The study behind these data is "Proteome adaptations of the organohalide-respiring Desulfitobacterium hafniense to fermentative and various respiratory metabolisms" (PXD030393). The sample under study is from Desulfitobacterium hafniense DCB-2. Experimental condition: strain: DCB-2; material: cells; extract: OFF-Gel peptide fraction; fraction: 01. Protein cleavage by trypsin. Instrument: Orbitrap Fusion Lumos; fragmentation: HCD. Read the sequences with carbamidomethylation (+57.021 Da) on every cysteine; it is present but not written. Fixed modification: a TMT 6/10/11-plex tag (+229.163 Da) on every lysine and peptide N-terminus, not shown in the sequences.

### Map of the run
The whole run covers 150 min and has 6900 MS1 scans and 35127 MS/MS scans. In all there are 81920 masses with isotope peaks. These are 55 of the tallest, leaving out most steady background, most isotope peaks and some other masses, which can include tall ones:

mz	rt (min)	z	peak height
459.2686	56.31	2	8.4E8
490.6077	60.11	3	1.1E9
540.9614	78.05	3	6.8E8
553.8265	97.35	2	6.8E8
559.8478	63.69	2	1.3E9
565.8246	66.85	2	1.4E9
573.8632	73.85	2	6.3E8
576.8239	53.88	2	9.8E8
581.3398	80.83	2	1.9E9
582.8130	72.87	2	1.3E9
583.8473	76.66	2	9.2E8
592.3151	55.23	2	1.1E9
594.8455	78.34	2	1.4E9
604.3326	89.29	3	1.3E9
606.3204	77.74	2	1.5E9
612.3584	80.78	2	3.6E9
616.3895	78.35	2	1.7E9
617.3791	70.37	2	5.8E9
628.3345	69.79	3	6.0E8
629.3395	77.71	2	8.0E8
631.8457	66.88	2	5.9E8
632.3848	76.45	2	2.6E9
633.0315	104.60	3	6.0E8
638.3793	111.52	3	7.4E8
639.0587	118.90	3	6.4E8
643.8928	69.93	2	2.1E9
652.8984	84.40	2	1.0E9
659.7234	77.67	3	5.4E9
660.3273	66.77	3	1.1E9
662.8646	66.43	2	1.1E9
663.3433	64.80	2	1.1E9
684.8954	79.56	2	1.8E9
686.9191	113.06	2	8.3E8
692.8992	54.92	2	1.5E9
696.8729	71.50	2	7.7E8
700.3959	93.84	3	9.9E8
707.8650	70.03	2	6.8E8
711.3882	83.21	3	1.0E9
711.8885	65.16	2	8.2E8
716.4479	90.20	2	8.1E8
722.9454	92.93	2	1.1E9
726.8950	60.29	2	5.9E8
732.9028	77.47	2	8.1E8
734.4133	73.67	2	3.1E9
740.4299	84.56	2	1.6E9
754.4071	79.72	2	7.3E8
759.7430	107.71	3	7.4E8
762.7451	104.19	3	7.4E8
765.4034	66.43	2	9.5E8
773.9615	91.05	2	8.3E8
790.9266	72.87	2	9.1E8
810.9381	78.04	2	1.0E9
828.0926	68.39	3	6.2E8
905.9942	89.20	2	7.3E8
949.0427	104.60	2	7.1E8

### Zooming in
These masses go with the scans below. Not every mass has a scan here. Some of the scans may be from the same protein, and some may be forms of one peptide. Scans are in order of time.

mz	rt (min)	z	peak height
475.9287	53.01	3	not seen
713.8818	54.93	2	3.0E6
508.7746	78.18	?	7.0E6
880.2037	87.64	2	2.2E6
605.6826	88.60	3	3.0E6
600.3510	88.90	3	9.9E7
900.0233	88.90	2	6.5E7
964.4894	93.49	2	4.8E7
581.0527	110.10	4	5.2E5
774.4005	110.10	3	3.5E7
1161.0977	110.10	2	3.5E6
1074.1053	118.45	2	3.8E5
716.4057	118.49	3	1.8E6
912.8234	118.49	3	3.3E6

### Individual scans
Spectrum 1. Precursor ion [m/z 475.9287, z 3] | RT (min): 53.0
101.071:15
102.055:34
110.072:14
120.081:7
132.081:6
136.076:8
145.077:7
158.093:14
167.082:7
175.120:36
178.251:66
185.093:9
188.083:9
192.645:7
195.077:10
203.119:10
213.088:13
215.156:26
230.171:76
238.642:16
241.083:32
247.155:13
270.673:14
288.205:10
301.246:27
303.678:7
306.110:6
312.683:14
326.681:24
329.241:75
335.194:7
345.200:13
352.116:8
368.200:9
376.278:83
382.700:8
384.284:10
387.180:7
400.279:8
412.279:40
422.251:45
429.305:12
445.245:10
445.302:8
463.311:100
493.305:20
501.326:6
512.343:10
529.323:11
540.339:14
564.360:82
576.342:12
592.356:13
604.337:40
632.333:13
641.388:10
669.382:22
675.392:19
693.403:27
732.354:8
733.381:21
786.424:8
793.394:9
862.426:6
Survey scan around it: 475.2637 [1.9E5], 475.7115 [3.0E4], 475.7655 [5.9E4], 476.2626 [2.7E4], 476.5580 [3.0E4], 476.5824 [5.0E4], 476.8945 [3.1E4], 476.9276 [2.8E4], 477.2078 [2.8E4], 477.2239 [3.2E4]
Suggested sequence: VM(ox)QEETSK [high, 99%]
Source protein: UspA domain protein (Dhaf_0870, B8FX47)
Assignments:
imm. Q 101.071
imm. E 102.055
tag ion 230.171
a1 301.246
b1 329.241
y1 376.278
b2-CH4SO 412.279
y2-H2O 445.302
y2 463.311
b3-CH4SO 540.339
y3 564.360
a3 576.342
b3 604.337
b4-CH4SO 669.382
y4-H2O 675.392
y4 693.403
b4 733.381
b5 862.426

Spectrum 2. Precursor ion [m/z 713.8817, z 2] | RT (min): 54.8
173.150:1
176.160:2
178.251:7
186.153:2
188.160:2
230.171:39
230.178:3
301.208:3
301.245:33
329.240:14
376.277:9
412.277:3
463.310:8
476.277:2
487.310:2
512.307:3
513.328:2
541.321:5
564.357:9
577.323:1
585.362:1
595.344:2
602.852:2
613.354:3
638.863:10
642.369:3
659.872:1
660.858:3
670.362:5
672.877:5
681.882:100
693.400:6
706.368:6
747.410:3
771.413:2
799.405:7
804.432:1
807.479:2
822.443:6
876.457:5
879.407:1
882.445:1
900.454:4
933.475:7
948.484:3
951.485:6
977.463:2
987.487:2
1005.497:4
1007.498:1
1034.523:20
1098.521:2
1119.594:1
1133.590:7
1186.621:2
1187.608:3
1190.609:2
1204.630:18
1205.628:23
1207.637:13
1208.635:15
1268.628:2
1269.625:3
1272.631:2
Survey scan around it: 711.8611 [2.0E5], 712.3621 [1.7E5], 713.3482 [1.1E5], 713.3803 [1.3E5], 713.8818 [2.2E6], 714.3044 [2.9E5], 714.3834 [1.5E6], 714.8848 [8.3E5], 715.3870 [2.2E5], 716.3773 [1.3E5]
Compared with scan 1, this peptide measures about 0.98 Da heavier. Shared peaks include scan 1's b1, y1, y2, y3 and y4.
Suggested sequence: VM(ox)Q(deam)EETSK [high, 99%]
Source protein: UspA domain protein (Dhaf_0870, B8FX47)
Assignments:
tag ion 230.171
a1 301.245
b1 329.240
y1 376.277
b2-CH4SO 412.277
y2 463.310
b2 476.277
b3-CH4SO 541.321
y3 564.357
a3 577.323
b4-CH4SO 670.362
precursor-CH4SO++ 681.882
y4 693.400
b5-CH4SO 799.405
y5-H2O 804.432
y5 822.443
b6-CH4SO 900.454
y6-H2O 933.475
y6 951.485
b7-CH4SO 987.487
y7-CH4SO 1034.523
y7 1098.521

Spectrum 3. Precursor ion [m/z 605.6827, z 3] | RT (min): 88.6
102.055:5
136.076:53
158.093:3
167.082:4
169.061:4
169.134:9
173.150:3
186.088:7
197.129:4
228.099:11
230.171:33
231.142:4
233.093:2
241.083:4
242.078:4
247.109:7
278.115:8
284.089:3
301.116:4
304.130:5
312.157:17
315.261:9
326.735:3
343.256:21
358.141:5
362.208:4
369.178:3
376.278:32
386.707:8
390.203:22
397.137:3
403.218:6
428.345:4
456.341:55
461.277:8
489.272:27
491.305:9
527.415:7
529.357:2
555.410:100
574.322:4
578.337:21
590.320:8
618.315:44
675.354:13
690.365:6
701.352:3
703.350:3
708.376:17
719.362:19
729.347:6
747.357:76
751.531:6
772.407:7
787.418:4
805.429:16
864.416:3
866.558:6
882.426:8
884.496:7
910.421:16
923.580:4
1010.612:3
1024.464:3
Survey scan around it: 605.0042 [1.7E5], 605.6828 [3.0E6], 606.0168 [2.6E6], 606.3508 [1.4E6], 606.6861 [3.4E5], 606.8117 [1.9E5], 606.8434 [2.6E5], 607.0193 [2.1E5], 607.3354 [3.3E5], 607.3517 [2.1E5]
Suggested sequence: ILVPVDGSP(ox)NSDK [low, 50%]
Source protein: UspA domain protein (Dhaf_0870, B8FX47), if the peptide is right
Assignments:
tag ion 230.171
internal PVD 312.157
a1 315.261
b1 343.256
internal PVDG 369.178
y1 376.278
y5++ 403.218
a2 428.345
b2 456.341
y2 491.305
a3 527.415
b3 555.410
y3 578.337
y4-NH3 675.354
b5 751.531
y5-H2O 787.418
y5 805.429
b6 866.558
b7 923.580
b8 1010.612

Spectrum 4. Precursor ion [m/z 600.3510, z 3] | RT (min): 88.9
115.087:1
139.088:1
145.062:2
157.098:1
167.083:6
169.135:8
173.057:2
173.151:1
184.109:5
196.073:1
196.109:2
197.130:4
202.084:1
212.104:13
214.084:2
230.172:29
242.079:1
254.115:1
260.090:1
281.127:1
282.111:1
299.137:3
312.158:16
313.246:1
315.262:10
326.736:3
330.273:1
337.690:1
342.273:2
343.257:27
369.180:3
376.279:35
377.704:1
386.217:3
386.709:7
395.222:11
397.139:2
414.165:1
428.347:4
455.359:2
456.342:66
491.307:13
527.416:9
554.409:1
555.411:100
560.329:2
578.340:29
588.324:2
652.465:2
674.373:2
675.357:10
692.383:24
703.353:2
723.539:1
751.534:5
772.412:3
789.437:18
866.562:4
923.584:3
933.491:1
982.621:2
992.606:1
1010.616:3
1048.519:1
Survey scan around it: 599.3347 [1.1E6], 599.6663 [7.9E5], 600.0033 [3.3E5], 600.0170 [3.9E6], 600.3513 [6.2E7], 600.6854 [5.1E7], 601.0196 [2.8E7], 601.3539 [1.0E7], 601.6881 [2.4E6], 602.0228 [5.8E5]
Suggested sequence: ILVPVDGSPNSDK [high, 99%]
Source protein: UspA domain protein (Dhaf_0870, B8FX47)
Assignments:
internal GS 145.062
internal VP-CO 169.135
internal DG 173.057
internal PN-CO 184.109
internal VP 197.130
internal NS 202.084
internal PN 212.104
tag ion 230.172
internal DGS-H2O 242.079
internal DGS 260.090
internal SPN-H2O 281.127
internal SPN 299.137
internal PVD 312.158
a1 315.262
y4-H2O++ 337.690
b1 343.257
internal PVDG 369.180
y1 376.279
y5-H2O++ 386.217
y5-NH3++ 386.709
y5++ 395.222
internal PNSD 414.165
a2 428.347
b2 456.342
y2 491.307
a3 527.416
b3 555.411
y3-H2O 560.329
y3 578.340
b4 652.465
y4-H2O 674.373
y4-NH3 675.357
y4 692.383
a5 723.539
b5 751.534
y5-NH3 772.412
y5 789.437
b6 866.562
b7 923.584
y7 933.491
a8 982.621
b8-H2O 992.606
b8 1010.616
y8 1048.519

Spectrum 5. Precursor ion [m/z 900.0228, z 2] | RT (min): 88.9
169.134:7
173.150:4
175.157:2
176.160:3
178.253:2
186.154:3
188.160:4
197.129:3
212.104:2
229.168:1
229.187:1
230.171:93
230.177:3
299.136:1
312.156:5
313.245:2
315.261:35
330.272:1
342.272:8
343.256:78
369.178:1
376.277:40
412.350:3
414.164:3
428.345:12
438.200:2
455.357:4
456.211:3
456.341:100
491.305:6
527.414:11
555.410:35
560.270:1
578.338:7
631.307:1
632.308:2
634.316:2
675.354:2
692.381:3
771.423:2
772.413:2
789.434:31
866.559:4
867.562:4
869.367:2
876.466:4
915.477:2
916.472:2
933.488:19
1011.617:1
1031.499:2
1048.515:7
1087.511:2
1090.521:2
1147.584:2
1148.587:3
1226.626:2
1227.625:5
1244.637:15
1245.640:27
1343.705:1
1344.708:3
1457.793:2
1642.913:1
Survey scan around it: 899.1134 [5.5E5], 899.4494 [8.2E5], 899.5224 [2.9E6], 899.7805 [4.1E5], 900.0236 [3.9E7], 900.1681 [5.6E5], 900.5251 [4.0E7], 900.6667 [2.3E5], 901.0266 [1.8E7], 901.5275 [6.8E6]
The same neutral mass as scan 4, at another charge and at about the same time. The peaks in common include that scan's b6, y1, y2, y3, y4, y5, y7 and y8.
Suggested sequence: ILVPVDGSPNSDK [high, 99%]
Source protein: UspA domain protein (Dhaf_0870, B8FX47)
Assignments:
internal VP-CO 169.134
internal VP 197.129
internal PN 212.104
tag ion 230.171
internal SPN 299.136
internal PVD 312.156
a1 315.261
b1 343.256
internal PVDG 369.178
y1 376.277
internal PNSD 414.164
a2 428.345
internal PVDGS 456.211
b2 456.341
y2 491.305
a3 527.414
b3 555.410
y3 578.338
y4-NH3 675.354
y4 692.381
y5-H2O 771.423
y5-NH3 772.413
y5 789.434
b6 866.559
b6 iso1 867.562
y6 876.466
y7-H2O 915.477
y7 933.488
y8 1048.515
y9 1147.584
y9 iso1 1148.587
y10-H2O 1226.626
y10 1244.637
y11 1343.705

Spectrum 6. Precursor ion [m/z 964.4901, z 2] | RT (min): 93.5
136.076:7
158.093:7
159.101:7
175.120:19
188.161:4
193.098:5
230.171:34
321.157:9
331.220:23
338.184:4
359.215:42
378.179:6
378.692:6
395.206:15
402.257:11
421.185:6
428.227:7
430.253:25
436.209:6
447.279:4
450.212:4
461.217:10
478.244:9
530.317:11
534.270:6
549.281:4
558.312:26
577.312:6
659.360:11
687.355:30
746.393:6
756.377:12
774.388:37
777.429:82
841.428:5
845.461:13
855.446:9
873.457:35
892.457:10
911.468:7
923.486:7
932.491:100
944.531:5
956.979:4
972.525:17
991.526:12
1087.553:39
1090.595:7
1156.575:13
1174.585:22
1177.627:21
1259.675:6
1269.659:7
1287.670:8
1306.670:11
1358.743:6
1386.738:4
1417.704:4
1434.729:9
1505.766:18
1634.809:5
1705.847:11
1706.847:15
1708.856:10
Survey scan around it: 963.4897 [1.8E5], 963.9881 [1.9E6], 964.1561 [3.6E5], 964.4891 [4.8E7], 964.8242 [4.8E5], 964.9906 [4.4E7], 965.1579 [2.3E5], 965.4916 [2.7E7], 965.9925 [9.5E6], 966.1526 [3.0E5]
Suggested sequence: EAQESVVDSIVM(ox)GYR [high, 99%]
Source protein: UspA domain protein (Dhaf_0870, B8FX47)
Assignments:
imm. Y 136.076
y1-NH3 158.093
y1 175.120
tag ion 230.171
y2-NH3 321.157
a1 331.220
y2 338.184
b1 359.215
y3-NH3 378.179
y3 395.206
a2 402.257
b2 430.253
y4-CH4SO 478.244
a3 530.317
b3 558.312
y5-CH4SO 577.312
a4 659.360
b4 687.355
a5 746.393
b5-H2O 756.377
b5 774.388
y7-CH4SO 777.429
y7 841.428
a6 845.461
b6-H2O 855.446
b6 873.457
y8-CH4SO 892.457
precursor-CH4SO++ 932.491
a7 944.531
b7 972.525
y9-CH4SO 991.526
b8 1087.553
y10-CH4SO 1090.595
b9-H2O 1156.575
b9 1174.585
y11-CH4SO 1177.627
a10 1259.675
b10-H2O 1269.659
b10 1287.670
y12-CH4SO 1306.670
a11 1358.743
b11 1386.738
y13-CH4SO 1434.729
y14-CH4SO 1505.766

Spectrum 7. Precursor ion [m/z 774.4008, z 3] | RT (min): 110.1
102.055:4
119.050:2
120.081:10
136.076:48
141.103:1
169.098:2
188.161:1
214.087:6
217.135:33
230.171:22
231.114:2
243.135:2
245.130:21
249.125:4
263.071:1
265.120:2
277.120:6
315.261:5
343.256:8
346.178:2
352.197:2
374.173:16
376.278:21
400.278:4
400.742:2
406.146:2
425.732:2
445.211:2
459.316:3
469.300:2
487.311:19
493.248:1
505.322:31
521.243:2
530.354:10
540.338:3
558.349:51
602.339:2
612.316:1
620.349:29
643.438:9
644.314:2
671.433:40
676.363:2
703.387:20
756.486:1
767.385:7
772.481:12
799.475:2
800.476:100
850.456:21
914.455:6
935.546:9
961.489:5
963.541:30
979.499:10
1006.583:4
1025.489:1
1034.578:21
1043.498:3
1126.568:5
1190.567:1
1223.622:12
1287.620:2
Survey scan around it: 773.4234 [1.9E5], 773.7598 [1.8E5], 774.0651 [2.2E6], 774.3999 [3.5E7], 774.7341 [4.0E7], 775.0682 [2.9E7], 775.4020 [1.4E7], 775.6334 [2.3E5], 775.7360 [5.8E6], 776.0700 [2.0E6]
Suggested sequence: IGSAIEYAPFEFM(ox)DEK [high, 99%]
Source protein: Extracellular solute-binding protein family 3 (Dhaf_4752, B8FYZ5)
Assignments:
imm. E 102.055
imm. F 120.081
imm. Y 136.076
internal AP-CO 141.103
internal AP 169.098
internal PF-CO 217.135
tag ion 230.171
internal IE 243.135
internal PF 245.130
internal FE-CO 249.125
internal M(ox)D 263.071
internal FE 277.120
a1 315.261
b1 343.256
internal PFE 374.173
y1 376.278
b2 400.278
internal APFE 445.211
a3 459.316
b3-H2O 469.300
b3 487.311
y2 505.322
internal PFEF 521.243
a4 530.354
b4-H2O 540.338
b4 558.349
y3-H2O 602.339
y8-CH4SO++ 612.316
y3 620.349
a5 643.438
y8++ 644.314
b5 671.433
y4-CH4SO 703.387
y4 767.385
a6 772.481
b6 800.476
y5-CH4SO 850.456
y5 914.455
a7 935.546
b7 963.541
y6-CH4SO 979.499
a8 1006.583
y6-H2O 1025.489
b8 1034.578
y6 1043.498
y7-CH4SO 1126.568
y7 1190.567
y8-CH4SO 1223.622
y8 1287.620

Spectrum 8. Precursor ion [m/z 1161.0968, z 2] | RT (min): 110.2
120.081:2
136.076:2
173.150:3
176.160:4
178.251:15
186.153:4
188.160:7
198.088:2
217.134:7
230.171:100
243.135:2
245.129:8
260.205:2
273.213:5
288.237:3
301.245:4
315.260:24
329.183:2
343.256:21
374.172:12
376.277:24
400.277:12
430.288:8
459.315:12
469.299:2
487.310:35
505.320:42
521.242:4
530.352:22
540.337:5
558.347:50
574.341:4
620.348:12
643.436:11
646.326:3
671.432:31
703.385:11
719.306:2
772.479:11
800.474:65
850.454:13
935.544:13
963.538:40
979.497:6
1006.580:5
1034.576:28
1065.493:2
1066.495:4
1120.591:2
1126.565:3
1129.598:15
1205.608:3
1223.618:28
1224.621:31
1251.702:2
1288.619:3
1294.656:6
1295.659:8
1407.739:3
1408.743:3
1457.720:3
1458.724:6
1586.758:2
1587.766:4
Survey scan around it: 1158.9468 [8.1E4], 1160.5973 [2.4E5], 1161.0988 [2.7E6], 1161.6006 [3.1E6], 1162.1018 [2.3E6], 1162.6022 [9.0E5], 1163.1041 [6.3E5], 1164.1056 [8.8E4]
Same neutral mass as scan 7, in a different charge state and at about the same time. The peaks in common include scan 7's b4, b5, b6, b7, b8, y1, y2 and y3.
Suggested sequence: IGSAIEYAPFEFM(ox)DEK [high, 99%]
Source protein: Extracellular solute-binding protein family 3 (Dhaf_4752, B8FYZ5)
Assignments:
imm. F 120.081
imm. Y 136.076
internal PF-CO 217.134
tag ion 230.171
internal IE 243.135
internal PF 245.129
a1 315.260
internal GSAI 329.183
b1 343.256
internal PFE 374.172
y1 376.277
b2 400.277
a3 459.315
b3-H2O 469.299
b3 487.310
y2 505.320
internal PFEF 521.242
a4 530.352
b4-H2O 540.337
b4 558.347
y3 620.348
a5 643.436
b5 671.432
y4-CH4SO 703.385
a6 772.479
b6 800.474
y5-CH4SO 850.454
a7 935.544
b7 963.538
y6-CH4SO 979.497
a8 1006.580
b8 1034.576
y7-CH4SO 1126.565
y8-CH4SO 1223.618
y8-CH4SO iso1 1224.621
y9-CH4SO 1294.656
y9-CH4SO iso1 1295.659
b11 1407.739
b11 iso1 1408.743
y10-CH4SO 1457.720
y10-CH4SO iso1 1458.724
y11-CH4SO 1586.758

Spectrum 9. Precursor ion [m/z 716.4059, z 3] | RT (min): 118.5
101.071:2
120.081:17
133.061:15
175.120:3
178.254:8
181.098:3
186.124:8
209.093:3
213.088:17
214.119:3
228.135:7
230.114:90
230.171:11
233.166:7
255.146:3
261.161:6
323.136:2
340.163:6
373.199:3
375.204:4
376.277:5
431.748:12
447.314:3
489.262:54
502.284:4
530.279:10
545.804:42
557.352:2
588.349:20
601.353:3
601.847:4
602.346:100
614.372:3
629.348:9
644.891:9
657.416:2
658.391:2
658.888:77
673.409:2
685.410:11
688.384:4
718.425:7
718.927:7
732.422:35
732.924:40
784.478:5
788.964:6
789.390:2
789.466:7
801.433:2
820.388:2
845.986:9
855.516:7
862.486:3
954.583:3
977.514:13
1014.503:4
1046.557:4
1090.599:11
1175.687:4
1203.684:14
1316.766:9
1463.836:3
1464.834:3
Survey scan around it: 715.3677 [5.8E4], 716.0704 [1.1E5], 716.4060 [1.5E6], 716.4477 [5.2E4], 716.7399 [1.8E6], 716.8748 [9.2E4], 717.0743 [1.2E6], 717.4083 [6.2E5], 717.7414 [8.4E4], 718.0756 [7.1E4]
Suggested sequence: CKDDLLIFLNVQPN [high, 99%]
Source protein: UspA domain protein (Dhaf_0870, B8FX47)
Assignments:
imm. Q 101.071
imm. F 120.081
y1 133.061
internal NV-CO 186.124
y2-NH3 213.088
internal NV 214.119
internal LN 228.135
y2 230.114
tag ion 230.171
internal IF-CO 233.166
internal IF 261.161
y3-H2O 340.163
internal FLN 375.204
b3++ 431.748
b4++ 489.262
b5++ 545.804
b6++ 602.346
b7++ 658.888
b8++ 732.422
b8++ iso1 732.924
b9++ 788.964
b9++ iso1 789.466
b10++ 845.986
b3 862.486
b4 977.514
b5 1090.599
a6 1175.687
b6 1203.684
b7 1316.766
b8 1463.836
b8 iso1 1464.834

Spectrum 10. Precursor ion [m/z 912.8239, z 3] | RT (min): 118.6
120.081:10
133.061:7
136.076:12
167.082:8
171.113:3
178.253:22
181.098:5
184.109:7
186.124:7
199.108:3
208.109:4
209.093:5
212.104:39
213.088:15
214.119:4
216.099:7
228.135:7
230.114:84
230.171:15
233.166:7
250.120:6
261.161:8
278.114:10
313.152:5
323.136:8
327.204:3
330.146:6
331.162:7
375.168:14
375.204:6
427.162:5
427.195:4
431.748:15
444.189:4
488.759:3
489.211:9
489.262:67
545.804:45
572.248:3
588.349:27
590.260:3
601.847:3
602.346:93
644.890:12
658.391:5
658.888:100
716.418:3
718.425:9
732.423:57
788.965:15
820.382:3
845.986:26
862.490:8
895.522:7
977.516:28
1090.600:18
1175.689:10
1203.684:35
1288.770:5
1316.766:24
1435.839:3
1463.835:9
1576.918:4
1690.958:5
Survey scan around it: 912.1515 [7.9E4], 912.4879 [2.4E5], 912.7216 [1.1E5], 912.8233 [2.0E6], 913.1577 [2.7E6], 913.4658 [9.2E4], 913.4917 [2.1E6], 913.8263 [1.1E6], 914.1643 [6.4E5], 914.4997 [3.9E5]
Against scan 9, this peptide measures about 589.25 Da heavier. The two peak together, so the shorter may have broken off the longer in the ion source. Recurring here: scan 9's b7, b7++, b8, b8++, b9++, b10++, y1 and y2.
Suggested sequence: CKDDLLIFLNVQPNYNTPN [high, 99%]
Source protein: UspA domain protein (Dhaf_0870, B8FX47)
Assignments:
imm. F 120.081
y1 133.061
imm. Y 136.076
internal TP-CO 171.113
internal TP-H2O 181.098
internal NV-CO 186.124
internal TP 199.108
y2-H2O 212.104
y2-NH3 213.088
internal NV 214.119
internal NT 216.099
internal LN 228.135
y2 230.114
tag ion 230.171
internal IF-CO 233.166
internal NY-CO 250.120
internal IF 261.161
internal NY 278.114
y3-H2O 313.152
internal LNV 327.204
y3 331.162
internal PNY 375.168
internal FLN 375.204
y4-H2O 427.195
b3++ 431.748
internal PNYN 489.211
b4++ 489.262
b5++ 545.804
y5-H2O 590.260
b6++ 602.346
b7++ 658.888
b8++ 732.423
b9++ 788.965
b10++ 845.986
b3 862.490
b11++ 895.522
b4 977.516
b5 1090.600
a6 1175.689
b6 1203.684
a7 1288.770
b7 1316.766
a8 1435.839
b8 1463.835
b9 1576.918
b10 1690.958

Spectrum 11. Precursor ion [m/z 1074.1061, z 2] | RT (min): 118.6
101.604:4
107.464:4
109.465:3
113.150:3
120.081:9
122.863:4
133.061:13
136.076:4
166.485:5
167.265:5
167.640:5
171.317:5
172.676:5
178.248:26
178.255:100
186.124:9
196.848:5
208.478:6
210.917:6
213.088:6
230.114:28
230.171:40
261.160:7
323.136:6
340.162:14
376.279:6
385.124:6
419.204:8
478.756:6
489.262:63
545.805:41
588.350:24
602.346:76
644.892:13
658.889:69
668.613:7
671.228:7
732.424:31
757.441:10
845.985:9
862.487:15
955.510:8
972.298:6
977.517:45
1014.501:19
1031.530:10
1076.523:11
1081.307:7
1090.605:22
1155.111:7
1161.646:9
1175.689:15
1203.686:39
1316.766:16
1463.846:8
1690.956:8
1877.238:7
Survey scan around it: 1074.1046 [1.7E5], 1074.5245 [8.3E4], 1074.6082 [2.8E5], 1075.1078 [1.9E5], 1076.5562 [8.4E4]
The same neutral mass as scan 9, at another charge and at about the same time. Recurring here: that scan's b6, b7, b7++, b8, b8++, b10++, y1 and y2.
Suggested sequence: CKDDLLIFLNVQPN [high, 99%]
Source protein: UspA domain protein (Dhaf_0870, B8FX47)
Assignments:
imm. F 120.081
y1 133.061
y2-NH3 213.088
y2 230.114
tag ion 230.171
y3-H2O 340.162
b7++ 658.889
b8++ 732.424
b10++ 845.985
b3 862.487
b4 977.517
b5 1090.605
a6 1175.689
b6 1203.686
b7 1316.766
b8 1463.846
b10 1690.956

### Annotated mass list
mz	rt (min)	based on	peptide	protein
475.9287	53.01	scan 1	VM(ox)QEETSK	UspA domain protein (B8FX47)
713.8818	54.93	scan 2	VM(ox)Q(deam)EETSK	UspA domain protein (B8FX47)
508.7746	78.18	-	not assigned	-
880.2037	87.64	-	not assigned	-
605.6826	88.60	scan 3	ILVPVDGSP(ox)NSDK (uncertain)	UspA domain protein (B8FX47), if the peptide is right
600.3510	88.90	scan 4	ILVPVDGSPNSDK	UspA domain protein (B8FX47)
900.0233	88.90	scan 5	ILVPVDGSPNSDK	UspA domain protein (B8FX47)
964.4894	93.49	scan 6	EAQESVVDSIVM(ox)GYR	UspA domain protein (B8FX47)
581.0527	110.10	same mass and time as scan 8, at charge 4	IGSAIEYAPFEFM(ox)DEK	Extracellular solute-binding protein family 3 (B8FYZ5)
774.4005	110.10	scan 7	IGSAIEYAPFEFM(ox)DEK	Extracellular solute-binding protein family 3 (B8FYZ5)
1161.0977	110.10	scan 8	IGSAIEYAPFEFM(ox)DEK	Extracellular solute-binding protein family 3 (B8FYZ5)
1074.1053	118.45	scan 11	CKDDLLIFLNVQPN	UspA domain protein (B8FX47)
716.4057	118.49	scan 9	CKDDLLIFLNVQPN	UspA domain protein (B8FX47)
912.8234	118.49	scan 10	CKDDLLIFLNVQPNYNTPN	UspA domain protein (B8FX47)

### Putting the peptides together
- Scans 1, 2, 4, 5, 6, 9, 10 and 11: 5 peptides of UspA domain protein (Dhaf_0870, B8FX47). These scans cover residues 4-16, 27-45, 57-64 and 97-111 of its 140 residues. Scan 3 may belong here too.